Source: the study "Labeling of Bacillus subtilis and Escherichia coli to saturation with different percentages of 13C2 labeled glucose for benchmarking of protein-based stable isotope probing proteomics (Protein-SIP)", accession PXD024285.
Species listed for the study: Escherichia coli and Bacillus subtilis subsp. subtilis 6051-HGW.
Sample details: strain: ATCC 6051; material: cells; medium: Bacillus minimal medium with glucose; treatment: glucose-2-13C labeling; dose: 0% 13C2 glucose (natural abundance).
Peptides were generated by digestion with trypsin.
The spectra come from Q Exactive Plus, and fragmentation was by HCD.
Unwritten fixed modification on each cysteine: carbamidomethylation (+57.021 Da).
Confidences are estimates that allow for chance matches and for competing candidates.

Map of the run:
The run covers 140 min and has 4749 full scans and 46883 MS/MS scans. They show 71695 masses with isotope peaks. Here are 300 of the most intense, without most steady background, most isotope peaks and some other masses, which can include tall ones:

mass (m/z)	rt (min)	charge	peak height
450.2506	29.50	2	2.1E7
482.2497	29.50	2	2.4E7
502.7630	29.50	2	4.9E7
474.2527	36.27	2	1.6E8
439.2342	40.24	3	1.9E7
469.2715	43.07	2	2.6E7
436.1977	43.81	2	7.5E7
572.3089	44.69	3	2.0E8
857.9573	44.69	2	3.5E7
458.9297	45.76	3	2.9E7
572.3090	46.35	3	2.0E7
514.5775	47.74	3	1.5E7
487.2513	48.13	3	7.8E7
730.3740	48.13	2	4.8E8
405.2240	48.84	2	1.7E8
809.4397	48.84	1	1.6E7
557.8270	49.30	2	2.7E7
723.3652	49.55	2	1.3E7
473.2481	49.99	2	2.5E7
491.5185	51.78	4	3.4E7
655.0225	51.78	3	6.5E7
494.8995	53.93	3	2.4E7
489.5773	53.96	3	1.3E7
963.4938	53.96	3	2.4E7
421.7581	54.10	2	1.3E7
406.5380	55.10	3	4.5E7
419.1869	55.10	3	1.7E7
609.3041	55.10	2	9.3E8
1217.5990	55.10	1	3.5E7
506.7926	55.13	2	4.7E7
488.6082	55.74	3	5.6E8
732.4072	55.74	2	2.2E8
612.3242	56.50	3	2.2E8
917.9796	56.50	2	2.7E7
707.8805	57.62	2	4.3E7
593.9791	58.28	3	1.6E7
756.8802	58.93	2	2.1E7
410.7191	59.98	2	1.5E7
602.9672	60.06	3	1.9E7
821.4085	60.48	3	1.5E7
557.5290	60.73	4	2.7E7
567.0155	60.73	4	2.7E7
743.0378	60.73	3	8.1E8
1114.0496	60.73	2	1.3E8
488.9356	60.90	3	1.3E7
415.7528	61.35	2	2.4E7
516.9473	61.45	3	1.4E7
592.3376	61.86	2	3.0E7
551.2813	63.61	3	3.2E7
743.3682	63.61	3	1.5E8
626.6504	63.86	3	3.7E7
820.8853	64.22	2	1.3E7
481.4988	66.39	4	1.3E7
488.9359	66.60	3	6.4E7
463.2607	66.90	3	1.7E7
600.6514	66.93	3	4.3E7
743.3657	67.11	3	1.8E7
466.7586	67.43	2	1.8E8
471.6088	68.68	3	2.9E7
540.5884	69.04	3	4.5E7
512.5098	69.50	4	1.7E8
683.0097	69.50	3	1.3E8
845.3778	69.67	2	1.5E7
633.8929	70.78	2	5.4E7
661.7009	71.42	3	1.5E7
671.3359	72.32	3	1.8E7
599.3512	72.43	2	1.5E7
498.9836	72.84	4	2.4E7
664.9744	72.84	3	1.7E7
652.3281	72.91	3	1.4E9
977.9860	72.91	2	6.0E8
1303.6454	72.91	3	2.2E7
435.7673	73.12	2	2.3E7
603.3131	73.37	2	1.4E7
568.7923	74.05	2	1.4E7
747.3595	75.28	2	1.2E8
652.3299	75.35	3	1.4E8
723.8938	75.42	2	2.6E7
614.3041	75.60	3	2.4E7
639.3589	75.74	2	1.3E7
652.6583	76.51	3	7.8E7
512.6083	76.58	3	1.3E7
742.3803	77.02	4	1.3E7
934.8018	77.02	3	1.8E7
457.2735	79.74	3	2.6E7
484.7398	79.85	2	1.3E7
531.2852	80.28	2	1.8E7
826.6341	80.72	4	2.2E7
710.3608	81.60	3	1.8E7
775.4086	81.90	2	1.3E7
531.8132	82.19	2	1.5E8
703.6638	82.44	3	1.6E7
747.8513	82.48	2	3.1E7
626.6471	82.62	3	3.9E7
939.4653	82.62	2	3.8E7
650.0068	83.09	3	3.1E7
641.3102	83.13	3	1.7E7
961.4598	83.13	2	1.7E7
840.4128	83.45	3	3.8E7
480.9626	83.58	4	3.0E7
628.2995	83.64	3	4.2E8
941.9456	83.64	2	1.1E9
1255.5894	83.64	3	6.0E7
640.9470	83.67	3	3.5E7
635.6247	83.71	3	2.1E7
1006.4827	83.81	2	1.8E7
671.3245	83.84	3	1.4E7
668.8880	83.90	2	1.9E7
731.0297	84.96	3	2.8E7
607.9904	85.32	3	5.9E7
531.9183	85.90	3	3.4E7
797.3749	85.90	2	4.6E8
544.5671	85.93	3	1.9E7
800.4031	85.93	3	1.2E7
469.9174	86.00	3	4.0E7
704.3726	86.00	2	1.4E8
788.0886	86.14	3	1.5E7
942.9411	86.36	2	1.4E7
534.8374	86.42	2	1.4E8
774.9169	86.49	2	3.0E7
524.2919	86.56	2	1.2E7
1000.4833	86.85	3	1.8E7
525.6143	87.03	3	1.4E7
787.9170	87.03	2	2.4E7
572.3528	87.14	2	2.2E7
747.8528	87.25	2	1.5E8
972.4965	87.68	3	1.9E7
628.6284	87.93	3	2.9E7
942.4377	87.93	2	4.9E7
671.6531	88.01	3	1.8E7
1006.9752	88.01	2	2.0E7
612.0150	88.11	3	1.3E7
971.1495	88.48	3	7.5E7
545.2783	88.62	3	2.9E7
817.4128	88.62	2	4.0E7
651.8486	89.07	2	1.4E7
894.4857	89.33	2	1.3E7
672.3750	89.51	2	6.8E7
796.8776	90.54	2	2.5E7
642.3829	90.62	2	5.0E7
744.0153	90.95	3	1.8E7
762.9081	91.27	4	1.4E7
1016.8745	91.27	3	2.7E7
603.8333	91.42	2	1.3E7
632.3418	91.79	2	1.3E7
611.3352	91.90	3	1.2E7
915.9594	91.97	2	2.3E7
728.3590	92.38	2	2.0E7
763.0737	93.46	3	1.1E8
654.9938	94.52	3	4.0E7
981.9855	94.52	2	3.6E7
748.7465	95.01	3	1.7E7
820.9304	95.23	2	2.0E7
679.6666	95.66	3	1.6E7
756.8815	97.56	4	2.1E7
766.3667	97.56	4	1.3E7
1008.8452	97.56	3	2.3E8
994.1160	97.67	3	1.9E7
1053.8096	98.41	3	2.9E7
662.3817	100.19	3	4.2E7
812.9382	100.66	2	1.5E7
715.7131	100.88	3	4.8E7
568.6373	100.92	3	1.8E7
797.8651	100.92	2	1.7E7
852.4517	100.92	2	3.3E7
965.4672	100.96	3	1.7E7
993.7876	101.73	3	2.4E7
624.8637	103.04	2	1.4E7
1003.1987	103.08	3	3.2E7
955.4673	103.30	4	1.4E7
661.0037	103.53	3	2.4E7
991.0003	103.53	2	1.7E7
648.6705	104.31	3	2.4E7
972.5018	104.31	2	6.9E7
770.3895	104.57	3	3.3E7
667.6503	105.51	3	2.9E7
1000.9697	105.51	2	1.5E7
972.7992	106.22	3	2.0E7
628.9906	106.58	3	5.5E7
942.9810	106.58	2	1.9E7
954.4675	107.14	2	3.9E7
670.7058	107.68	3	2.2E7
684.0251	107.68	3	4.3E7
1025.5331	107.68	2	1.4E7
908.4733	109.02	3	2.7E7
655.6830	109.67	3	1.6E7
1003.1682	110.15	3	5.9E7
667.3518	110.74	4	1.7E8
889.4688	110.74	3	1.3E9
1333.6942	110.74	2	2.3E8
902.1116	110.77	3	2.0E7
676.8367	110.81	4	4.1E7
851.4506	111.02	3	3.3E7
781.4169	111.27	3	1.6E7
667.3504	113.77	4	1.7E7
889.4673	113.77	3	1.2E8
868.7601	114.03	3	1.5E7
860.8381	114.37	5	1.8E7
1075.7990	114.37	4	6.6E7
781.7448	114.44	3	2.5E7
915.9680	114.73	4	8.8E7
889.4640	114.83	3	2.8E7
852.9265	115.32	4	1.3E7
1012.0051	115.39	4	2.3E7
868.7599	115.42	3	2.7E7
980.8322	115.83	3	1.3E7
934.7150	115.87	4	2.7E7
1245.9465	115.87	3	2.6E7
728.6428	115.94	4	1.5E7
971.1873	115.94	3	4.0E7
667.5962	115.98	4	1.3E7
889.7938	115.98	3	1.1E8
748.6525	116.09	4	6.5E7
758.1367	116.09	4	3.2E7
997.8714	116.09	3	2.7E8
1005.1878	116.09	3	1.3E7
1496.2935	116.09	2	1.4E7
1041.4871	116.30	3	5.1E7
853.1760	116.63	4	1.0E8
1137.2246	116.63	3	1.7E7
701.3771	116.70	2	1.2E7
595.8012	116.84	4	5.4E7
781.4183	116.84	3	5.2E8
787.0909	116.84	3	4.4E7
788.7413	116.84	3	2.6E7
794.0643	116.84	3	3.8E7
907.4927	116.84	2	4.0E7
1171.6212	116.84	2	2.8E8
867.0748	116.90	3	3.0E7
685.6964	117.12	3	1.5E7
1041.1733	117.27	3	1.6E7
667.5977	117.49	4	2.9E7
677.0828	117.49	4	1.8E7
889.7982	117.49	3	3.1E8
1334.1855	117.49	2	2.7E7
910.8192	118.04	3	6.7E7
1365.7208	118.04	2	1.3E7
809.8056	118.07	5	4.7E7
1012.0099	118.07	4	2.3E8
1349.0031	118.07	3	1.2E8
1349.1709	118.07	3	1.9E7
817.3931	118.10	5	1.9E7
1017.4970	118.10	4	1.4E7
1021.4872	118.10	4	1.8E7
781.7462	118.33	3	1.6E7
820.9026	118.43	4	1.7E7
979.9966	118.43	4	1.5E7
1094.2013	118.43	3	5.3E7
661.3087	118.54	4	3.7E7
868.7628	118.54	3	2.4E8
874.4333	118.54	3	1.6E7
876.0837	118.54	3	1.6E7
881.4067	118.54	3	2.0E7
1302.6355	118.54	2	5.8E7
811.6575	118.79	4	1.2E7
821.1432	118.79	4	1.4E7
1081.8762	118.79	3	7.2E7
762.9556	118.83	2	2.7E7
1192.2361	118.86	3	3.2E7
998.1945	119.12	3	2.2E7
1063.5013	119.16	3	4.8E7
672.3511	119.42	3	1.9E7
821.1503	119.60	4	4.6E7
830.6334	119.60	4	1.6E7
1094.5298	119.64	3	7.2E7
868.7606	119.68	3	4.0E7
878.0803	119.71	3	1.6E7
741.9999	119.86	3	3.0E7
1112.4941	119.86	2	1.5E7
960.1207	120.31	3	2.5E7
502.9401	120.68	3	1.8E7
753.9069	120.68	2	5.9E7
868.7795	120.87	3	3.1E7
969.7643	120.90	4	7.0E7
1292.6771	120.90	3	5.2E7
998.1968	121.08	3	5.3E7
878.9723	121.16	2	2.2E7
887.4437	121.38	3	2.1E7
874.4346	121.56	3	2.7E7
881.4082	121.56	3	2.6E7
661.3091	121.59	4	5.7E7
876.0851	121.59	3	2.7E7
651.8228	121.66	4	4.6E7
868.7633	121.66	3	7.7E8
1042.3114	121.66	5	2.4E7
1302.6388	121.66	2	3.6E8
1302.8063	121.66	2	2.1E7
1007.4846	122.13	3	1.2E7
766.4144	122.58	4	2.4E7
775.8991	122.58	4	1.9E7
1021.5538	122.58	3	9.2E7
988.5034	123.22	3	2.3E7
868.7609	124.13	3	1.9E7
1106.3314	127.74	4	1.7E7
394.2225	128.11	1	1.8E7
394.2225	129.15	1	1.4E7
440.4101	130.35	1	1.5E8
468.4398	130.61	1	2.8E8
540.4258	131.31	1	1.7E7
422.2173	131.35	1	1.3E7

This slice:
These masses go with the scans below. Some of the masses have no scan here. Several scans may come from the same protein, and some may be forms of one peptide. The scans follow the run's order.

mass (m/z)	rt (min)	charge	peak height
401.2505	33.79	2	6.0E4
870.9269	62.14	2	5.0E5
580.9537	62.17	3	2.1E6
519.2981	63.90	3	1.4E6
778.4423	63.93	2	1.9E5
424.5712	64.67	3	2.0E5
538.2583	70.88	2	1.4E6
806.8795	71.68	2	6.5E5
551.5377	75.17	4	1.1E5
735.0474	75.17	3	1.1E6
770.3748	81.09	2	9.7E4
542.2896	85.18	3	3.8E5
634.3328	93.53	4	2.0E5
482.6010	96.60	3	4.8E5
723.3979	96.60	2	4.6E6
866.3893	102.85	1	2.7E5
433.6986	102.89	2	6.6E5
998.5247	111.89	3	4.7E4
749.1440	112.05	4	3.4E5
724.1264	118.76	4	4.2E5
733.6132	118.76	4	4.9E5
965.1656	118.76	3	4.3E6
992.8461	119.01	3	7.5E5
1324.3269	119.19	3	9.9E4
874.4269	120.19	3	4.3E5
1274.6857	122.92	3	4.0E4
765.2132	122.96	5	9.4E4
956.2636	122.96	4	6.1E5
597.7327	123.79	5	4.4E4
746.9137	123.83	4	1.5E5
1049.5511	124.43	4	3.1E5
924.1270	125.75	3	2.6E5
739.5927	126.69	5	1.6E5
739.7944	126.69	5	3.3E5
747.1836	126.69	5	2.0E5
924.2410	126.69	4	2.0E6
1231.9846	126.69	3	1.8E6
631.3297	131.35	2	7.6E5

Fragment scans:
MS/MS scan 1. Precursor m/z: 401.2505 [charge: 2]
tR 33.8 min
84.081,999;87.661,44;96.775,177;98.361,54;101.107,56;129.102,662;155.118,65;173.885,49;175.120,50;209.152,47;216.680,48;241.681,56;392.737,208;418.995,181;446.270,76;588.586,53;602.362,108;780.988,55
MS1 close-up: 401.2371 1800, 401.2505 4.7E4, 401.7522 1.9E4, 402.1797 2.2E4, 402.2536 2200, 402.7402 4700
Marked peaks: 175.120 [y1 +R], 446.270 [y4 +ASL], 602.362 [y6 +GV], 101.107 [a1], 392.737 [precursor-NH3^2], 84.081 [imm. K-NH3]
Putative IDs:
1. KAGVASLR (80%)

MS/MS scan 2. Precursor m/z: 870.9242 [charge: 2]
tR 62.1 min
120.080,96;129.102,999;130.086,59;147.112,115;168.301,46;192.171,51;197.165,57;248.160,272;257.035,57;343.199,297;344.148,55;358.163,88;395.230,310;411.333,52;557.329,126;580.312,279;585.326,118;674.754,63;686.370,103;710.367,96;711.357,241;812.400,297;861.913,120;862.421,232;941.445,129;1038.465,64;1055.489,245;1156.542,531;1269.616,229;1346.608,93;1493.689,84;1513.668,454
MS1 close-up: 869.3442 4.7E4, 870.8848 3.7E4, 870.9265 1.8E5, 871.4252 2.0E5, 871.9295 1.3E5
Marked peaks: 147.112 [y1 +K], 248.160 [y2 +T], 395.230 [y3 +F], 580.312 [y5 +GQ], 711.357 [y6 +M], 812.400 [y7 +T], 941.445 [y8 +E], 1055.489 [y9 +N], 1156.542 [y10 +T], 1269.616 [y11 +I], 1513.668 [y13 +DE], 343.199 [b3 +KVD], 585.326 [b5 +EI], 686.370 [b6 +T], 1346.608 [b12], 1493.689 [b13 +F], 129.102 [y1-H2O], 130.086 [y1-NH3], 1038.465 [y9-NH3], 557.329 [a5], 861.913 [precursor-H2O^2], 862.421 [precursor-NH3^2], 344.148 [internal-VDE], 358.163 [internal-DEI], 120.080 [imm. F]
Putative IDs:
1. KVDEITNETMGQFTK (99%)

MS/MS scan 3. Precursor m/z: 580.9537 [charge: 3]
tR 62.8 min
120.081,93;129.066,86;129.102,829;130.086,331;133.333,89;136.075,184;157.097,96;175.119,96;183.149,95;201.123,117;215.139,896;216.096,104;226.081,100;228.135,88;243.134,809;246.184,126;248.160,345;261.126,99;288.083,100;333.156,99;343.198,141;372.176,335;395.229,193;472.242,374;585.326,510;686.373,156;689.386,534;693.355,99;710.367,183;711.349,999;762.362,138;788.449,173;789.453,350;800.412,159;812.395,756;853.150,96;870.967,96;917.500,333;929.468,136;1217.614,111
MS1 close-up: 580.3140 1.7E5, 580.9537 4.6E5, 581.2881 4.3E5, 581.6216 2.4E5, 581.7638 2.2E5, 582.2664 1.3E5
The same neutral mass as scan 2, in a different charge state. Shared peaks include scan 2's b3, b5, b6, y2, y3, y6 and y7.
Marked peaks: 248.160 [y2 +TK], 395.229 [y3 +F], 711.349 [y6 +MGQ], 812.395 [y7 +T], 343.198 [b3 +KVD], 472.242 [b4 +E], 585.326 [b5 +I], 686.373 [b6 +T], 800.412 [b7 +N], 929.468 [b8 +E], 129.102 [y1-H2O], 130.086 [y1-NH3], 333.156 [internal-GQF], 120.081 [imm. F]
Putative IDs:
1. KVDEITNETMGQFTK (99%)

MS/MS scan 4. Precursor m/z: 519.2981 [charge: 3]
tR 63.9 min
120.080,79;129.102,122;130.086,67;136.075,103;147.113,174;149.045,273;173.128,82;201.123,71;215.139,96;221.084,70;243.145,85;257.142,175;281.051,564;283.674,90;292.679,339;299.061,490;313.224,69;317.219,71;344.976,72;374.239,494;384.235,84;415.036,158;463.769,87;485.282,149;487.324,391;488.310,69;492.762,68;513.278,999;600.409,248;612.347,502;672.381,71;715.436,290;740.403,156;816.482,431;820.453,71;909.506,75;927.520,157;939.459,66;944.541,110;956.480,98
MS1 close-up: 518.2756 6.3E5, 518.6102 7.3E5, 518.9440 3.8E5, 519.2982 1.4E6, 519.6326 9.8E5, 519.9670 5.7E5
Marked peaks: 147.113 [y1 +K], 317.219 [y3 +GI], 374.239 [y4 +G], 487.324 [y5 +I], 600.409 [y6 +L], 715.436 [y7 +D], 816.482 [y8 +T], 944.541 [y9 +Q], 384.235 [b3 +IRN], 513.278 [b4 +E], 257.142 [b4^2], 612.347 [b5 +V], 740.403 [b6 +Q], 956.480 [b8 +TD], 129.102 [y1-H2O], 130.086 [y1-NH3], 927.520 [y9-NH3], 463.769 [y9-H2O^2], 939.459 [b8-NH3], 485.282 [a4]
Putative IDs:
1. IRNEVQTDLIGGIK (99%)

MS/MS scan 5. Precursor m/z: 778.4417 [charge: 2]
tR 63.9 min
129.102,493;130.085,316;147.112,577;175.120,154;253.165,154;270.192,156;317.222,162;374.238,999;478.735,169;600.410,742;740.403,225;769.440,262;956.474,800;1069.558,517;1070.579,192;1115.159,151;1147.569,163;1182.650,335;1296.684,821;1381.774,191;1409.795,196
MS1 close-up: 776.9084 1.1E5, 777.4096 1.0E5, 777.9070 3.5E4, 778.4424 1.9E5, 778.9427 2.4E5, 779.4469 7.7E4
The same neutral mass as scan 4, at another charge and at about the same time. The peaks in common include scan 4's b6, b8, y1, y3, y4 and y6.
Marked peaks: 147.112 [y1 +K], 317.222 [y3 +GI], 374.238 [y4 +G], 600.410 [y6 +LI], 270.192 [b2 +IR], 740.403 [b6], 956.474 [b8 +TD], 478.735 [b8^2], 1069.558 [b9 +L], 1182.650 [b10 +I], 1296.684 [b12 +GG], 129.102 [y1-H2O], 130.085 [y1-NH3], 253.165 [b2-NH3], 769.440 [precursor-H2O^2]
Putative IDs:
1. IRNEVQTDLIGGIK (99%)

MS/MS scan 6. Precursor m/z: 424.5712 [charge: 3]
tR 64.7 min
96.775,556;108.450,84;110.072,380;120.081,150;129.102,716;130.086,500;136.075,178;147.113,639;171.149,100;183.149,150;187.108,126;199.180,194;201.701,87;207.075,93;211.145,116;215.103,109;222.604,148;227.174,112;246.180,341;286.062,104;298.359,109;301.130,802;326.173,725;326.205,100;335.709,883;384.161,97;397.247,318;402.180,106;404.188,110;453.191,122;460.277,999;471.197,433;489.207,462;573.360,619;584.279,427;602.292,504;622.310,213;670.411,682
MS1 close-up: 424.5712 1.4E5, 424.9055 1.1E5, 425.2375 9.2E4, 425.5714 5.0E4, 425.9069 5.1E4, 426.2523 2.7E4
Marked peaks: 147.113 [y1 +K], 246.180 [y2 +V], 460.277 [y4 +DV], 573.360 [y5 +L], 670.411 [y6 +P], 335.709 [y6^2], 301.130 [b2 +YH], 402.180 [b3 +T], 489.207 [b4 +S], 602.292 [b5 +L], 129.102 [y1-H2O], 130.086 [y1-NH3], 384.161 [b3-H2O], 471.197 [b4-H2O], 584.279 [b5-H2O], 183.149 [internal-LP-CO], 187.108 [internal-DV-CO], 211.145 [internal-LP], 215.103 [internal-DV], 326.173 [internal-PLD], 110.072 [imm. H], 136.075 [imm. Y]
Putative IDs:
1. YHTSLPLDVVK (99%)

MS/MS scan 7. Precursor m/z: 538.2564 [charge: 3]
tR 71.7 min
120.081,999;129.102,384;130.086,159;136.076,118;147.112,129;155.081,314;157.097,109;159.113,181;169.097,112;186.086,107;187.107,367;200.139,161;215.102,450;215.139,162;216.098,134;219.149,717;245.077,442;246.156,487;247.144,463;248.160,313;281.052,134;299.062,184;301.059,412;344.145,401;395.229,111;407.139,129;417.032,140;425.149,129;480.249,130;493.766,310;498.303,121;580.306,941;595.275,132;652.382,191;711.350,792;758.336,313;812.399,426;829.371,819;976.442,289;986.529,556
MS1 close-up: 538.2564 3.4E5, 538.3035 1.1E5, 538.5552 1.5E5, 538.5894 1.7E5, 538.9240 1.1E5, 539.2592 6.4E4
Compared with scan 2, the neutral mass is about 128.09 Da lighter. Shared peaks include scan 2's y1, y2, y3, y5, y6 and y7.
Marked peaks: 147.112 [y1 +K], 248.160 [y2 +T], 395.229 [y3 +F], 580.306 [y5 +GQ], 711.350 [y6 +M], 812.399 [y7 +T], 215.102 [b2 +VD], 344.145 [b3 +E], 129.102 [y1-H2O], 130.086 [y1-NH3], 187.107 [a2], 120.081 [imm. F]
Putative IDs:
1. VDEITNETMGQFTK (99%)
Likely also present: VFAYDFEGK/2 at m/z 538.26, with 247.144 [b2], 595.275 [y5], 758.336 [y6], 829.371 [y7], 976.442 [y8]

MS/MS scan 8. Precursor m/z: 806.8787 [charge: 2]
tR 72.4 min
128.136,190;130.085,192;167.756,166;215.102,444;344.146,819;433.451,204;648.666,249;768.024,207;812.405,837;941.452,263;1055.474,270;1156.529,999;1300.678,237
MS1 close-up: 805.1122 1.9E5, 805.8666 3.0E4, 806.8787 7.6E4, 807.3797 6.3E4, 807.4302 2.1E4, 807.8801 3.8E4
The same neutral mass as scan 7, at another charge. The peaks in common include that scan's b2, b3 and y7.
Marked peaks: 812.405 [y7], 941.452 [y8 +E], 1055.474 [y9 +N], 1156.529 [y10 +T], 215.102 [b2 +VD], 344.146 [b3 +E], 130.085 [y1-NH3]
Putative IDs:
1. VDEITNETMGQFTK (90%)

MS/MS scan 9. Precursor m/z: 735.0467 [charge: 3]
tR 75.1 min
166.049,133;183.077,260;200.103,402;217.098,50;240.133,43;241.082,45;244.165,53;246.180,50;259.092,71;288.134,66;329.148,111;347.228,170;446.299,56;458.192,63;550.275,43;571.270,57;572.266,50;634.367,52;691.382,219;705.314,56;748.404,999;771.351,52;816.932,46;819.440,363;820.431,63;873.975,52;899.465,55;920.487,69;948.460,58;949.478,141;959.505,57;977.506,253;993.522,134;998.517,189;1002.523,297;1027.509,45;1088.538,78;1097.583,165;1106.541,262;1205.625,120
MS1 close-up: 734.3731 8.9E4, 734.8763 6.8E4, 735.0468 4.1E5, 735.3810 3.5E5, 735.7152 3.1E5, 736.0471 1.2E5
Marked peaks: 246.180 [y2 +VK], 347.228 [y3 +T], 446.299 [y4 +V], 634.367 [y6 +GM], 691.382 [y7 +G], 748.404 [y8 +G], 819.440 [y9 +A], 920.487 [y10 +T], 977.506 [y11 +G], 1106.541 [y12 +E], 1205.625 [y13 +V], 816.932 [y17^2], 1002.523 [y20^2 +EEL], 200.103 [b2 +AQ], 329.148 [b3 +E], 458.192 [b4 +E], 571.270 [b5 +L], 771.351 [b7 +AE], 998.517 [b9 +KV], 1097.583 [b10 +V], 959.505 [y11-H2O], 1088.538 [y12-H2O], 993.522 [y20-H2O^2], 183.077 [b2-NH3], 241.082 [internal-EE-H2O], 259.092 [internal-EE]
Putative IDs:
1. AQEELAEKVVEGTAGGGMVTVK (99%)

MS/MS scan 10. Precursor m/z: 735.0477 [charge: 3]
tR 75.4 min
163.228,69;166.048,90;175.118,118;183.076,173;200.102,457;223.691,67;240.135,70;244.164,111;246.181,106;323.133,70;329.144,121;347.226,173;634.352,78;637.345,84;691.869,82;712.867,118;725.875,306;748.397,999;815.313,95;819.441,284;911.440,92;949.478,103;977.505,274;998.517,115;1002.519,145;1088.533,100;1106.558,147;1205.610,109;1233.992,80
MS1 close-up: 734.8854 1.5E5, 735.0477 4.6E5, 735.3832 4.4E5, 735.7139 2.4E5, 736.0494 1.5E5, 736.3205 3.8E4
The same precursor as scan 9 and at about the same time. Recurring here: scan 9's y3, y6, y8, y9, y11, y12, y13 and y20^2.
Marked peaks: 246.181 [y2 +VK], 347.226 [y3 +T], 634.352 [y6 +GMV], 748.397 [y8 +GG], 819.441 [y9 +A], 977.505 [y11 +GT], 1106.558 [y12 +E], 1205.610 [y13 +V], 1002.519 [y20^2], 200.102 [b2 +AQ], 329.144 [b3 +E], 998.517 [b9], 1088.533 [y12-H2O], 183.076 [b2-NH3]
Putative IDs:
1. AQEELAEKVVEGTAGGGMVTVK (90%)

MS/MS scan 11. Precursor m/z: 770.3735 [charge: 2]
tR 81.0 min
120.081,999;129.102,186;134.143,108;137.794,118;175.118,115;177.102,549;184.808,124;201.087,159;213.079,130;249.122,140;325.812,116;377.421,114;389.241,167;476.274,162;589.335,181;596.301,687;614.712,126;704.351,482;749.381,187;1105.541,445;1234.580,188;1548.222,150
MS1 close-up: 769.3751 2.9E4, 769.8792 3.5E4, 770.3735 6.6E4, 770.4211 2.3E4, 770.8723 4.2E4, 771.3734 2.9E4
Marked peaks: 389.241 [y3 +IEK], 476.274 [y4 +S], 749.381 [y6 +CL], 1105.541 [y9 +DQL], 1234.580 [y10 +E], 129.102 [y1-H2O], 177.102 [a2], 249.122 [internal-FT], 120.081 [imm. F]
Putative IDs:
1. GFTEDQLCLSIEK (90%)

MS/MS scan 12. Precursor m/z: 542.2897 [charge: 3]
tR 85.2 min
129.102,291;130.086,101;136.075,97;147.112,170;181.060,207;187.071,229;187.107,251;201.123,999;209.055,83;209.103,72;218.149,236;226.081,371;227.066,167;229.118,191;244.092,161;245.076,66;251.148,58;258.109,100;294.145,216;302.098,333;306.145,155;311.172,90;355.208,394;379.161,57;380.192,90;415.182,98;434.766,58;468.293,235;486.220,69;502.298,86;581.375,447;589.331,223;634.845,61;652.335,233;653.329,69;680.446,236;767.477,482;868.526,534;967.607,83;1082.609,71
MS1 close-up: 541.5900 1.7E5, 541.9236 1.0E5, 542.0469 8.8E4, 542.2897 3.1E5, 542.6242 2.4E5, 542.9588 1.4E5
Marked peaks: 147.112 [y1 +K], 218.149 [y2 +A], 355.208 [y3 +H], 468.293 [y4 +I], 581.375 [y5 +L], 680.446 [y6 +V], 767.477 [y7 +S], 868.526 [y8 +T], 434.766 [y8^2], 1082.609 [y10 +DV], 634.845 [y12^2 +GE], 244.092 [b2 +EN], 129.102 [y1-H2O], 130.086 [y1-NH3], 201.123 [y2-NH3], 226.081 [b2-H2O], 227.066 [b2-NH3], 187.071 [internal-GE], 187.107 [internal-SV], 209.103 [internal-HA], 245.076 [internal-ED], 251.148 [internal-IH], 302.098 [internal-GED], 415.182 [internal-LGED]
Putative IDs:
1. ENLGEDVTSVLIHAK (99%)

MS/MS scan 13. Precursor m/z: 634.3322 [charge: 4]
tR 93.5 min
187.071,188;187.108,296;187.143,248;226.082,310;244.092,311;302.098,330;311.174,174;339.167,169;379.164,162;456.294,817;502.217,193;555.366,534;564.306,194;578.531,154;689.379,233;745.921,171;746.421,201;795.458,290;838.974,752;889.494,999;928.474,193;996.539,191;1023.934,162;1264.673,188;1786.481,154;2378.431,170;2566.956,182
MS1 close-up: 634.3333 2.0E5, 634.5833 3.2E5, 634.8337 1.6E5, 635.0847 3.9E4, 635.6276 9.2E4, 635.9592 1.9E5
Against scan 12, this peptide measures about 909.45 Da heavier. Shared peaks include scan 12's b2. Moved by the same mass, divided by the ion's charge: scan 12's y3 to 1264.673 (y11 here), y8^2 to 889.494 (y16^2 here).
Marked peaks: 456.294 [y4], 555.366 [y5 +V], 928.474 [y8 +EED], 564.306 [y10^2 +AK], 1264.673 [y11 +H], 689.379 [y12^2 +I], 745.921 [y13^2 +L], 795.458 [y14^2 +V], 838.974 [y15^2 +S], 889.494 [y16^2 +T], 996.539 [y18^2 +DV], 244.092 [b2 +EN], 226.082 [b2-H2O], 339.167 [b3-H2O], 187.071 [internal-GE], 187.108 [internal-SV], 302.098 [internal-GED], 502.217 [internal-KEED], 746.421 [y13^2 iso1]
Putative IDs:
1. ENLGEDVTSVLIHAKEEDVPAIR (99%)

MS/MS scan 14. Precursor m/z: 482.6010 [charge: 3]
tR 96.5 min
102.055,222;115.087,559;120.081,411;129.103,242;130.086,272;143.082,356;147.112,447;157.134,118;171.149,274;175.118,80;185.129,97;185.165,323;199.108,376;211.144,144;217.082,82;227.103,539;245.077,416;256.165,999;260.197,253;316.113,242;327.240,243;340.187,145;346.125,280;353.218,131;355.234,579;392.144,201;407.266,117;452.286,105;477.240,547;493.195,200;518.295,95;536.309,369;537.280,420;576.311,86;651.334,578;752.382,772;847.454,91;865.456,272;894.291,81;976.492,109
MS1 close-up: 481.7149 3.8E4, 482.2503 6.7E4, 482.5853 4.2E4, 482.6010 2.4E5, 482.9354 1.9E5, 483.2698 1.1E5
Marked peaks: 147.112 [y1 +K], 260.197 [y2 +I], 407.266 [y3 +F], 536.309 [y4 +E], 651.334 [y5 +D], 752.382 [y6 +T], 865.456 [y7 +L], 143.082 [b2 +AA], 256.165 [b3 +I], 355.234 [b4 +V], 452.286 [b5 +P], 129.103 [y1-H2O], 130.086 [y1-NH3], 518.295 [y4-H2O], 847.454 [y7-H2O], 976.492 [y8-H2O], 537.280 [y9-H2O^2], 115.087 [a2], 327.240 [a4], 157.134 [internal-AI-CO], 185.129 [internal-AI], 199.108 [internal-PE-CO], 217.082 [internal-TD], 227.103 [internal-PE], 245.077 [internal-DE], 340.187 [internal-PEL], 346.125 [internal-TDE], 392.144 [internal-DEF], 493.195 [internal-TDEF], 102.055 [imm. E], 120.081 [imm. F]
Putative IDs:
1. AAIVPELTDEFIK (99%)

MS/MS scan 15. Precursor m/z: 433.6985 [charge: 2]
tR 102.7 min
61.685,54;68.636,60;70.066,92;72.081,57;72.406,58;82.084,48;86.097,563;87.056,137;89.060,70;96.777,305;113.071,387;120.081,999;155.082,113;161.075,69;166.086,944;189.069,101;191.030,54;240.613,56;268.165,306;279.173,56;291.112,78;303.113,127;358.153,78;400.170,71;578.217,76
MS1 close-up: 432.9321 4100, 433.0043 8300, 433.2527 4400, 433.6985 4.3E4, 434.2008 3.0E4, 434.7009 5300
Marked peaks: 166.086 [y1 +F], 279.173 [y2 +L], 189.069 [b2 +GM], 303.113 [b3 +N], 161.075 [a2], 155.082 [internal-PG], 268.165 [internal-PGL], 70.066 [imm. P], 86.097 [imm. L/I], 87.056 [imm. N], 120.081 [imm. F]
Putative IDs:
1. GMNMPGLF (90%)

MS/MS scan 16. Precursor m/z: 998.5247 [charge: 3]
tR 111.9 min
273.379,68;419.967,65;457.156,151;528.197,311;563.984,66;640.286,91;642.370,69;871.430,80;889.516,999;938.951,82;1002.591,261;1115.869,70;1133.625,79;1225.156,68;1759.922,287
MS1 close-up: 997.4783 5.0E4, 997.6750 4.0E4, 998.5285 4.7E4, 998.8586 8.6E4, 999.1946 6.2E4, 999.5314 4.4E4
Marked peaks: 889.516 [y8], 1002.591 [y9 +L], 1133.625 [y10 +M], 1759.922 [y16], 1225.156 [y22^2], 457.156 [b4-NH3], 528.197 [b5-NH3], 640.286 [b6-H2O]
Putative IDs:
1. QTEDAIVYSVKPLTDAEMLPLSQVFAK (60%)

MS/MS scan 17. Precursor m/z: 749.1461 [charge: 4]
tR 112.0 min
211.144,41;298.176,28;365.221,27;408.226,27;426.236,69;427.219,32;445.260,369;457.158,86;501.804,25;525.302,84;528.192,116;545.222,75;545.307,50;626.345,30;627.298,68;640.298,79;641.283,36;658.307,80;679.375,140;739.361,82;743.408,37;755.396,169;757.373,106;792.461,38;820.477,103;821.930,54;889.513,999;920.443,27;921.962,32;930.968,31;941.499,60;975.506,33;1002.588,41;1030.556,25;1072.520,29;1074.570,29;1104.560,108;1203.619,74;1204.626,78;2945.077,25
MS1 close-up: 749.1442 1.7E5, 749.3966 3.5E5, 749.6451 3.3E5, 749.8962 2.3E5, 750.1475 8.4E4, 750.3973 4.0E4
Marked peaks: 365.221 [y3 +FAK], 679.375 [y6 +SQV], 792.461 [y7 +L], 889.513 [y8 +P], 445.260 [y8^2], 1002.588 [y9 +L], 501.804 [y9^2], 545.222 [b5], 658.307 [b6 +I], 757.373 [b7 +V], 920.443 [b8 +Y], 930.968 [b17^2], 457.158 [b4-NH3], 528.192 [b5-NH3], 640.298 [b6-H2O], 641.283 [b6-NH3], 739.361 [b7-H2O], 821.930 [b15-H2O^2], 921.962 [b17-H2O^2], 211.144 [internal-PL], 298.176 [internal-PLS], 426.236 [internal-PLSQ], 427.219 [internal-PLTD], 525.302 [internal-PLSQV], 627.298 [internal-PLTDAE]
Putative IDs:
1. QTEDAIVYSVKPLTDAEMLPLSQVFAK (90%)

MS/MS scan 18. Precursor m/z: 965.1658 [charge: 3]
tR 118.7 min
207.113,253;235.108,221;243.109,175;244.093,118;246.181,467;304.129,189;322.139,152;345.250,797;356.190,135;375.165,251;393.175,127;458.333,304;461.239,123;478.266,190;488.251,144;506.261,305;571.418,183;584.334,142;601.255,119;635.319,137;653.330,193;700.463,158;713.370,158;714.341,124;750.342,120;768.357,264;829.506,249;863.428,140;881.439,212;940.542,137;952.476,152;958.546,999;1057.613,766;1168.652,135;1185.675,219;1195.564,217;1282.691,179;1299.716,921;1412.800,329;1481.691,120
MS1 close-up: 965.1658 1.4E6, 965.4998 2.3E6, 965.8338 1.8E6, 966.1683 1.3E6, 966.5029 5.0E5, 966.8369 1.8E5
Marked peaks: 246.181 [y2 +VK], 345.250 [y3 +V], 458.333 [y4 +I], 571.418 [y5 +L], 700.463 [y6 +E], 829.506 [y7 +E], 958.546 [y8 +E], 1057.613 [y9 +V], 1185.675 [y10 +Q], 1299.716 [y11 +N], 1412.800 [y12 +L], 235.108 [b2 +YA], 322.139 [b3 +S], 393.175 [b4 +A], 506.261 [b5 +L], 653.330 [b6 +F], 768.357 [b7 +D], 881.439 [b8 +I], 952.476 [b9 +A], 1195.564 [b11 +NE], 1481.691 [b14 +SAQ], 940.542 [y8-H2O], 1168.652 [y10-NH3], 584.334 [y10-H2O^2], 1282.691 [y11-NH3], 304.129 [b3-H2O], 375.165 [b4-H2O], 488.251 [b5-H2O], 635.319 [b6-H2O], 750.342 [b7-H2O], 863.428 [b8-H2O], 207.113 [a2], 478.266 [a5], 243.109 [internal-NQ], 244.093 [internal-NE], 356.190 [internal-QLN]
Putative IDs:
1. YASALFDIANESAQLNQVEEELIVVK (99%)

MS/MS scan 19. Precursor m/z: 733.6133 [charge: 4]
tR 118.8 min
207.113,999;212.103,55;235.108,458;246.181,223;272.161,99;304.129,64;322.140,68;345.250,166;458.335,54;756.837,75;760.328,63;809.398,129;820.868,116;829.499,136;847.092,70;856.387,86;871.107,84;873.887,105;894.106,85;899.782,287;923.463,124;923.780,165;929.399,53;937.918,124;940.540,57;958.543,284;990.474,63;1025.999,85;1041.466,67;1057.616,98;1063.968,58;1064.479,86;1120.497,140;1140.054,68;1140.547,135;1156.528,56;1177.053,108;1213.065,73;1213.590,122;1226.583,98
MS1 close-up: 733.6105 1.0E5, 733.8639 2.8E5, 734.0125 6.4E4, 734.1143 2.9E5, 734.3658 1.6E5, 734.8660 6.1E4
Marked peaks: 246.181 [y2 +VK], 345.250 [y3 +V], 458.335 [y4 +I], 829.499 [y7 +EEL], 958.543 [y8 +E], 1057.616 [y9 +V], 990.474 [y17^2], 1025.999 [y18^2 +A], 1140.054 [y20^2 +DI], 1213.590 [y21^2 +F], 235.108 [b2 +YA], 322.140 [b3 +S], 940.540 [y8-H2O], 304.129 [b3-H2O], 207.113 [a2], 272.161 [internal-SAL], 1140.547 [y20^2 iso1]
Putative IDs:
1. YASALFDIANESAQLNQVEEELIVVK and a calcium ion in place of two protons (+37.947 Da), position not fixed by the fragments (40%)

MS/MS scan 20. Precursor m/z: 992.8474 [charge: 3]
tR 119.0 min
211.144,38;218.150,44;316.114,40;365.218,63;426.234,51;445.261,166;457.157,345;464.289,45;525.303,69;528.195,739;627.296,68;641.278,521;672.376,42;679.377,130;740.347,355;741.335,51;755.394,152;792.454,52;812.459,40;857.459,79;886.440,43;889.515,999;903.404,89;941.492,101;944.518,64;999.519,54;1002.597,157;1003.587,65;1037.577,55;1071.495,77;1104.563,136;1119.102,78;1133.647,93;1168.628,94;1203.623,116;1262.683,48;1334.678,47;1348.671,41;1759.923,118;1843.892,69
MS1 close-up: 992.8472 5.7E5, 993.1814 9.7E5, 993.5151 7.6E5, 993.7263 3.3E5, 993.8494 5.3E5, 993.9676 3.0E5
Compared with scan 17, this peptide measures about 17.03 Da lighter. The peaks in common include scan 17's y3, y6, y7, y8, y8^2 and y9. Shifted by that mass: scan 17's b5 to 528.195, b6 to 641.278, b7 to 740.347, b8 to 903.404.
Marked peaks: 218.150 [y2 +AK], 365.218 [y3 +F], 464.289 [y4 +V], 679.377 [y6 +SQ], 792.454 [y7 +L], 889.515 [y8 +P], 445.261 [y8^2], 1002.597 [y9 +L], 1133.647 [y10 +M], 1262.683 [y11 +E], 1759.923 [y16], 944.518 [y17^2 +K], 1037.577 [y19^2 +SV], 1119.102 [y20^2 +Y], 1168.628 [y21^2 +V], 457.157 [b4], 528.195 [b5 +A], 641.278 [b6 +I], 740.347 [b7 +V], 903.404 [b8 +Y], 1843.892 [b17], 1071.495 [b10-H2O], 211.144 [internal-PL], 316.114 [internal-EDA], 426.234 [internal-PLSQ], 525.303 [internal-PLSQV], 627.296 [internal-PLTDAE], 672.376 [internal-PLSQVF]
Putative IDs:
1. (-17.03)-QTEDAIVYSVKPLTDAEMLPLSQVFAK (99%)

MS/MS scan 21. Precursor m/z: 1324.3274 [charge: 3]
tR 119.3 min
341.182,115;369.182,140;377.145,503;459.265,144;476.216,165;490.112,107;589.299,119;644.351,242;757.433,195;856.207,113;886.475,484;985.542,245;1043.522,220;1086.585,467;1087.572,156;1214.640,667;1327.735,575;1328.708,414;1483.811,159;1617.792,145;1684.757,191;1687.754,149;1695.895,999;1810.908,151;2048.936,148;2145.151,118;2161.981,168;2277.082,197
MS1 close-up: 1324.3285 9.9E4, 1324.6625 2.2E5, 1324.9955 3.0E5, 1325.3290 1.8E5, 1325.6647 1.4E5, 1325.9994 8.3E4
Marked peaks: none
Putative IDs: no peptide assigned

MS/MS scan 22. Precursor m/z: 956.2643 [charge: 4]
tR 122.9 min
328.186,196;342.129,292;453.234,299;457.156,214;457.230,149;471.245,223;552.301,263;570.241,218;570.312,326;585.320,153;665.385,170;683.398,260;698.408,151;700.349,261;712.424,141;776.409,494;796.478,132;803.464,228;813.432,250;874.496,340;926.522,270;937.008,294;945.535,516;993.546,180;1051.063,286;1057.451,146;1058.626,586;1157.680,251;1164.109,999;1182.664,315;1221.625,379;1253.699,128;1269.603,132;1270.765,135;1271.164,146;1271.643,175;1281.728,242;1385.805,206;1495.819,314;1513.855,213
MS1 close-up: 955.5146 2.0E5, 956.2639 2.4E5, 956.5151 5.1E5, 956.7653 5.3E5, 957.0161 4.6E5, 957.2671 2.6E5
Marked peaks: 803.464 [y7], 874.496 [y8 +A], 945.535 [y9 +A], 1058.626 [y10 +L], 1157.680 [y11 +V], 1270.765 [y12 +L], 1385.805 [y13 +D], 1513.855 [y14 +Q], 937.008 [y17^2 +DML], 993.546 [y18^2 +I], 1051.063 [y19^2 +D], 1164.109 [y21^2 +PE], 776.409 [y21^3], 1221.625 [y22^2 +D], 1271.164 [y23^2 +V], 471.245 [b4], 570.312 [b5 +V], 683.398 [b6 +I], 796.478 [b7 +I], 1182.664 [b10 +KEE], 1281.728 [b11 +V], 1495.819 [b13 +VD], 453.234 [b4-H2O], 552.301 [b5-H2O], 665.385 [b6-H2O], 328.186 [internal-LDV], 342.129 [internal-DPE], 457.156 [internal-DPED], 457.230 [internal-EEVV], 570.241 [internal-PEDID]
Putative IDs:
1. EILDVIIKEEVVDPEDIDMLQDLVLAATNEALKK (99%)

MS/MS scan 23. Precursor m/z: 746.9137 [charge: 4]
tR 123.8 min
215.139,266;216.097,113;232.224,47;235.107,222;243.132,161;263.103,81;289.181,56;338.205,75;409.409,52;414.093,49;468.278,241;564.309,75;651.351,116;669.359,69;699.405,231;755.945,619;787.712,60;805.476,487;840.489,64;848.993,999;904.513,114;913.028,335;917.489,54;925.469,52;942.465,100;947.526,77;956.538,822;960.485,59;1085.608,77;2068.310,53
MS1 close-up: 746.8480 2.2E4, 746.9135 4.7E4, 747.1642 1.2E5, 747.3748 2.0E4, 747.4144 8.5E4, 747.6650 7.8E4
Marked peaks: 468.278 [y3 +RHR], 699.405 [y11^2], 755.945 [y12^2 +L], 805.476 [y13^2 +V], 848.993 [y14^2 +S], 913.028 [y15^2 +Q], 956.538 [y16^2 +S], 243.132 [b2 +EL], 669.359 [b6], 960.485 [b9 +FGS], 840.489 [y14-NH3^2], 904.513 [y15-NH3^2], 947.526 [y16-H2O^2], 338.205 [b3-H2O], 651.351 [b6-H2O], 942.465 [b9-H2O], 215.139 [a2], 216.097 [internal-SQ]
Putative IDs:
1. ELIQNAFGSLSQSVLNTIFLLIDRHR (90%)

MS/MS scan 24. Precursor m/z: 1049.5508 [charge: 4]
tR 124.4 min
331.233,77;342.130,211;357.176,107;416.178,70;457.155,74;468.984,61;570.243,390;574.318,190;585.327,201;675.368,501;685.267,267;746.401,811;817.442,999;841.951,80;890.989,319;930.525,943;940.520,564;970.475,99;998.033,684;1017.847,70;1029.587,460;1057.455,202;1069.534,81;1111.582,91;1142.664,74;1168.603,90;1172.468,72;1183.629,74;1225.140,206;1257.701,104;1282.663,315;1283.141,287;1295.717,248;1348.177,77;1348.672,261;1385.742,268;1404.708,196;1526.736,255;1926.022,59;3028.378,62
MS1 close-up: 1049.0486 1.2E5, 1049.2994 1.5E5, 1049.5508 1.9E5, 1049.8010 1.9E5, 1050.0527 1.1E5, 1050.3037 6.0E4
Marked peaks: 331.233 [y3 +ALK], 574.318 [y5 +NE], 675.368 [y6 +T], 746.401 [y7 +A], 817.442 [y8 +A], 930.525 [y9 +L], 1029.587 [y10 +V], 1142.664 [y11 +L], 1257.701 [y12 +D], 1385.742 [y13 +Q], 970.475 [b9], 1069.534 [b10 +V], 1295.717 [b12 +II], 890.989 [b16^2], 940.520 [b17^2 +V], 998.033 [b18^2 +D], 1168.603 [b21^2 +PED], 1225.140 [b22^2 +I], 1282.663 [b23^2 +D], 1348.177 [b24^2 +M], 1404.708 [b25^2 +L], 1017.847 [b27^3 +QD], 342.130 [internal-DPE], 357.176 [internal-LQD], 416.178 [internal-ATNE], 457.155 [internal-DPED], 570.243 [internal-PEDID], 1348.672 [b24^2 iso1]
Putative IDs:
1. AN(+0.98)GQKEILDVIIKEEVVDPEDIDMLQDLVLAATNEALK isolated at M+2 (85%)

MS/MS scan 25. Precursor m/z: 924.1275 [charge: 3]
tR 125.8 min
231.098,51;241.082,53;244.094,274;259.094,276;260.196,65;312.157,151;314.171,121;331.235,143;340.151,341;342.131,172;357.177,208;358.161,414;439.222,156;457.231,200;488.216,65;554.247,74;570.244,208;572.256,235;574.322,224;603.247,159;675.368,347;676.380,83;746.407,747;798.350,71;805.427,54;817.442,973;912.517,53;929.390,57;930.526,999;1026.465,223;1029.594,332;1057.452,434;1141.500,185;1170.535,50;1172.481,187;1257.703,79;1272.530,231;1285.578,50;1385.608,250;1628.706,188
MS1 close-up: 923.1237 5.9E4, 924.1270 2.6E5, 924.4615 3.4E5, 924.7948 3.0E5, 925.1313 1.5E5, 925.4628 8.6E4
Marked peaks: 260.196 [y2 +LK], 331.235 [y3 +A], 574.322 [y5 +NE], 675.368 [y6 +T], 746.407 [y7 +A], 817.442 [y8 +A], 930.526 [y9 +L], 1029.594 [y10 +V], 1257.703 [y12 +DL], 259.094 [b2 +EE], 358.161 [b3 +V], 457.231 [b4 +V], 572.256 [b5 +D], 798.350 [b7 +PE], 1026.465 [b9 +DI], 1141.500 [b10 +D], 1272.530 [b11 +M], 1385.608 [b12 +L], 1628.706 [b14 +QD], 912.517 [y9-H2O], 241.082 [b2-H2O], 340.151 [b3-H2O], 439.222 [b4-H2O], 554.247 [b5-H2O], 231.098 [a2], 244.094 [internal-QD], 312.157 [internal-VDP], 314.171 [internal-VVD], 342.131 [internal-DPE], 357.177 [internal-LQD], 488.216 [internal-DMLQ], 570.244 [internal-PEDID]
Putative IDs:
1. EEVVDPEDIDMLQDLVLAATNEALK (99%)

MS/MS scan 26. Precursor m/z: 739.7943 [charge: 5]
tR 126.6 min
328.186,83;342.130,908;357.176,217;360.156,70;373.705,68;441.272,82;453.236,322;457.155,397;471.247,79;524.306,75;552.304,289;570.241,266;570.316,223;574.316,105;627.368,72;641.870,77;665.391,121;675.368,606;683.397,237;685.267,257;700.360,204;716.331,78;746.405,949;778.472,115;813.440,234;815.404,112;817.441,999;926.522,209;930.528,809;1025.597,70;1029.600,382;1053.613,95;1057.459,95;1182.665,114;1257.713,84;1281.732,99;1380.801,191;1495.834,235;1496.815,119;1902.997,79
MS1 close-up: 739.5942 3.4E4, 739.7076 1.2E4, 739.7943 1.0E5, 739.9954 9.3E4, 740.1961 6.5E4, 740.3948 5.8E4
Marked peaks: 574.316 [y5], 675.368 [y6 +T], 746.405 [y7 +A], 373.705 [y7^2], 817.441 [y8 +A], 930.528 [y9 +L], 1029.600 [y10 +V], 1257.713 [y12 +DL], 471.247 [b4], 570.316 [b5 +V], 683.397 [b6 +I], 1053.613 [b9 +IKE], 1182.665 [b10 +E], 1281.732 [b11 +V], 1380.801 [b12 +V], 1495.834 [b13 +D], 453.236 [b4-H2O], 552.304 [b5-H2O], 665.391 [b6-H2O], 778.472 [b7-H2O], 328.186 [internal-LDV], 342.130 [internal-DPE], 357.176 [internal-LQD], 441.272 [internal-ILDV], 457.155 [internal-DPED], 570.241 [internal-PEDID]
Putative IDs:
1. EILDVIIKEEVVDPEDIDMLQDLVLAATNEALK isolated at M+1 (90%)

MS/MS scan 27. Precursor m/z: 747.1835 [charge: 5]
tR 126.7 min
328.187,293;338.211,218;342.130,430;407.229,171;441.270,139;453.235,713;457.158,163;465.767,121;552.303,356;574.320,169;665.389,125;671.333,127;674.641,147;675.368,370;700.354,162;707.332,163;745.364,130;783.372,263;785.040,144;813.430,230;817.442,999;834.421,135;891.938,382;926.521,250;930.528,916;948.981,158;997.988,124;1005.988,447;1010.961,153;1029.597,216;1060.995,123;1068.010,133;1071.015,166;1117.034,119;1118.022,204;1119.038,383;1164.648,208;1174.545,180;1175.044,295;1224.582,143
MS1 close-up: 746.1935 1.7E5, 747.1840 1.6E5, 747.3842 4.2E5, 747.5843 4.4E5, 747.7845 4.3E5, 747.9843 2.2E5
Marked peaks: 574.320 [y5], 675.368 [y6 +T], 817.442 [y8 +AA], 930.528 [y9 +L], 465.767 [y9^2], 1029.597 [y10 +V], 834.421 [y15^2], 891.938 [y16^2 +D], 1005.988 [y18^2 +DI], 1119.038 [y20^2 +PE], 338.211 [b3-H2O], 453.235 [b4-H2O], 552.303 [b5-H2O], 665.389 [b6-H2O], 1164.648 [b10-H2O], 328.187 [internal-LDV], 342.130 [internal-DPE], 441.270 [internal-ILDV], 457.158 [internal-DPED]
Putative IDs:
1. EILDVIIKEEVVDPEDIDMLQDLVLAATNEALK and a calcium ion in place of two protons (+37.947 Da), position not fixed by the fragments (40%)

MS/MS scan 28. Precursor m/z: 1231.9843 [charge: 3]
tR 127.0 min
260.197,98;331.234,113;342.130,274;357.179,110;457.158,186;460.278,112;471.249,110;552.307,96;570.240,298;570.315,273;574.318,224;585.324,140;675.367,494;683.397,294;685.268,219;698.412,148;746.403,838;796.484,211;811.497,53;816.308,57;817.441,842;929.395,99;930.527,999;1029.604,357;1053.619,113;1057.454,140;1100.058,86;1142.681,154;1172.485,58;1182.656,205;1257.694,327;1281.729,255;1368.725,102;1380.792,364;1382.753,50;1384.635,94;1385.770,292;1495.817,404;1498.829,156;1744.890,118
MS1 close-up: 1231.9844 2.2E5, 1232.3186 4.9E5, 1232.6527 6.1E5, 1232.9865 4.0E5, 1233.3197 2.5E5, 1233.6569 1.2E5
Relative to scan 22, the neutral mass is about 128.10 Da lighter. The peaks in common include scan 22's b4, b5, b6, b7, b10, b11 and b13. Shifted by that mass: that scan's y7 to 675.367 (y6 here), y8 to 746.403 (y7 here), y9 to 817.441 (y8 here), y10 to 930.527 (y9 here), y11 to 1029.604 (y10 here).
Marked peaks: 260.197 [y2 +LK], 331.234 [y3 +A], 460.278 [y4 +E], 574.318 [y5 +N], 675.367 [y6 +T], 746.403 [y7 +A], 817.441 [y8 +A], 930.527 [y9 +L], 1029.604 [y10 +V], 1142.681 [y11 +L], 1257.694 [y12 +D], 1385.770 [y13 +Q], 1498.829 [y14 +L], 1744.890 [y16 +DM], 1100.058 [y20^2], 471.249 [b4], 570.315 [b5 +V], 683.397 [b6 +I], 796.484 [b7 +I], 1053.619 [b9 +KE], 1182.656 [b10 +E], 1281.729 [b11 +V], 1380.792 [b12 +V], 1495.817 [b13 +D], 1368.725 [y13-NH3], 552.307 [b5-H2O], 342.130 [internal-DPE], 357.179 [internal-LQD], 457.158 [internal-DPED], 570.240 [internal-PEDID]
Putative IDs:
1. EILDVIIKEEVVDPEDIDMLQDLVLAATNEALK (99%)

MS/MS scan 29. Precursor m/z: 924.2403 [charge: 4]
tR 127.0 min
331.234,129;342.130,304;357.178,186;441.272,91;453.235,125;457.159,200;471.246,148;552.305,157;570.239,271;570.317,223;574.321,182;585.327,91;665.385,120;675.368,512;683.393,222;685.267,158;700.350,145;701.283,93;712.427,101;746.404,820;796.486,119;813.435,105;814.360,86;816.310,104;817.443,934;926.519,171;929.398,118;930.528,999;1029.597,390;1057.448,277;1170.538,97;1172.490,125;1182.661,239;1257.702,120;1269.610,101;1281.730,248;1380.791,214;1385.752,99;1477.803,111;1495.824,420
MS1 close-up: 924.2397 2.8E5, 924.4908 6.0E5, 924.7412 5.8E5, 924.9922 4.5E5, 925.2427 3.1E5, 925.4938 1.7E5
Same neutral mass as scan 28, in a different charge state and at about the same time. Recurring here: that scan's y5, y6, y7, y8, y9, y10, y12 and y13.
Marked peaks: 331.234 [y3 +ALK], 574.321 [y5 +NE], 675.368 [y6 +T], 746.404 [y7 +A], 817.443 [y8 +A], 930.528 [y9 +L], 1029.597 [y10 +V], 1257.702 [y12 +DL], 1385.752 [y13 +Q], 471.246 [b4], 570.317 [b5 +V], 683.393 [b6 +I], 796.486 [b7 +I], 1182.661 [b10 +KEE], 1281.730 [b11 +V], 1380.791 [b12 +V], 1495.824 [b13 +D], 453.235 [b4-H2O], 552.305 [b5-H2O], 665.385 [b6-H2O], 1477.803 [b13-H2O], 342.130 [internal-DPE], 357.178 [internal-LQD], 441.272 [internal-ILDV], 457.159 [internal-DPED], 570.239 [internal-PEDID], 701.283 [internal-PEDIDM]
Putative IDs:
1. EILDVIIKEEVVDPEDIDMLQDLVLAATNEALK (99%)

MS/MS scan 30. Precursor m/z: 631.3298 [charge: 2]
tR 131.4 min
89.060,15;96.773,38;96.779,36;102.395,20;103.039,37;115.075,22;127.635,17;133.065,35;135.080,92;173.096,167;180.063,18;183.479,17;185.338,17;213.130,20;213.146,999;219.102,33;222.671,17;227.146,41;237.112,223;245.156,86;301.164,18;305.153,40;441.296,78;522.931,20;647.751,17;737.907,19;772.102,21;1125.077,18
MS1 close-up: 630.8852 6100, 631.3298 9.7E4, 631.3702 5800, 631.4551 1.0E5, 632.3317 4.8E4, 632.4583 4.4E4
Marked peaks: none
Putative IDs: no confident match

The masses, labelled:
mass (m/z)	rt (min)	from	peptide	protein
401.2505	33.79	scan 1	KAGVASLR (uncertain)	atpH, if the peptide is right
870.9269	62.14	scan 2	KVDEITNETMGQFTK	yaaK
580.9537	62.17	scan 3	KVDEITNETMGQFTK	yaaK
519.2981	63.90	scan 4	IRNEVQTDLIGGIK	atpH
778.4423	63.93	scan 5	IRNEVQTDLIGGIK	atpH
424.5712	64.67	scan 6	YHTSLPLDVVK	yitU
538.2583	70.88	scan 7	VDEITNETMGQFTK	yaaK
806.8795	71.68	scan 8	VDEITNETMGQFTK	yaaK
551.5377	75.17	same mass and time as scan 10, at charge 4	AQEELAEKVVEGTAGGGMVTVK	yaaK
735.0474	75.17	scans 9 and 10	AQEELAEKVVEGTAGGGMVTVK	yaaK
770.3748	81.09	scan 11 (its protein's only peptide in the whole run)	GFTEDQLCLSIEK	ybbA (rests on one peptide)
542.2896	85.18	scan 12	ENLGEDVTSVLIHAK	yitU
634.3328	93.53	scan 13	ENLGEDVTSVLIHAKEEDVPAIR	yitU
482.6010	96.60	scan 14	AAIVPELTDEFIK	atpH
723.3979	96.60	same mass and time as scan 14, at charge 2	AAIVPELTDEFIK	atpH
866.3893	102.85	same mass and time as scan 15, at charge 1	GMNMPGLF	yaaK
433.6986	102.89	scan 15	GMNMPGLF	yaaK
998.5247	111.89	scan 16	QTEDAIVYSVKPLTDAEMLPLSQVFAK (uncertain)	atpH, if the peptide is right
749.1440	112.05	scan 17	QTEDAIVYSVKPLTDAEMLPLSQVFAK	atpH
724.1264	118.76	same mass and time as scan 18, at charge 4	YASALFDIANESAQLNQVEEELIVVK	atpH
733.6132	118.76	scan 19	YASALFDIANESAQLNQVEEELIVVK with a calcium ion in place of two protons (+37.947 Da) (unlocalised) (only a guess)	atpH, if the peptide is right
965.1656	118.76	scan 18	YASALFDIANESAQLNQVEEELIVVK	atpH
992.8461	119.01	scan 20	(-17.03)-QTEDAIVYSVKPLTDAEMLPLSQVFAK	atpH
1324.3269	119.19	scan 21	unknown	-
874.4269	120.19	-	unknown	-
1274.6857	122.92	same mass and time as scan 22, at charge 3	EILDVIIKEEVVDPEDIDMLQDLVLAATNEALKK	yaaK
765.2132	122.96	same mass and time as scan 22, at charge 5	EILDVIIKEEVVDPEDIDMLQDLVLAATNEALKK	yaaK
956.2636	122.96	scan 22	EILDVIIKEEVVDPEDIDMLQDLVLAATNEALKK	yaaK
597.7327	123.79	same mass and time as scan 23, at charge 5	ELIQNAFGSLSQSVLNTIFLLIDRHR	atpH
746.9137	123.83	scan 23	ELIQNAFGSLSQSVLNTIFLLIDRHR	atpH
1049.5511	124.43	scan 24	AN(+0.98)GQKEILDVIIKEEVVDPEDIDMLQDLVLAATNEALK isolated at M+2	yaaK
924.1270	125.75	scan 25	EEVVDPEDIDMLQDLVLAATNEALK	yaaK
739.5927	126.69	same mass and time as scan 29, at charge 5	EILDVIIKEEVVDPEDIDMLQDLVLAATNEALK	yaaK
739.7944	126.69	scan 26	EILDVIIKEEVVDPEDIDMLQDLVLAATNEALK isolated at M+1	yaaK
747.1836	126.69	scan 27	EILDVIIKEEVVDPEDIDMLQDLVLAATNEALK + a calcium ion in place of two protons (+37.947 Da) (site open) (only a guess)	yaaK, if the peptide is right
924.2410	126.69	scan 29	EILDVIIKEEVVDPEDIDMLQDLVLAATNEALK	yaaK
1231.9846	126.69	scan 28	EILDVIIKEEVVDPEDIDMLQDLVLAATNEALK	yaaK
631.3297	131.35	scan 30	unknown	-

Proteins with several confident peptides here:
- Scans 2, 3, 7, 8, 9, 10, 15, 22, 24, 25, 26, 28 and 29: 8 peptides of Nucleoid-associated protein YaaK (yaaK, P24281). These scans cover residues 25-107 of its 107 residues. Scan 27 may belong here too.
- Scans 4, 5, 14, 17, 18, 20 and 23: 5 peptides of ATP synthase subunit delta (atpH, P37811). These scans cover residues 10-35, 60-98, 105-131 and 140-153 of its 181 residues. Scans 1, 16 and 19 may belong here too.
- Scans 6, 12 and 13: 3 peptides of 5-amino-6-(5-phospho-D-ribitylamino)uracil phosphatase YitU (yitU, P70947). These scans cover residues 84-94 and 143-165 of its 270 residues.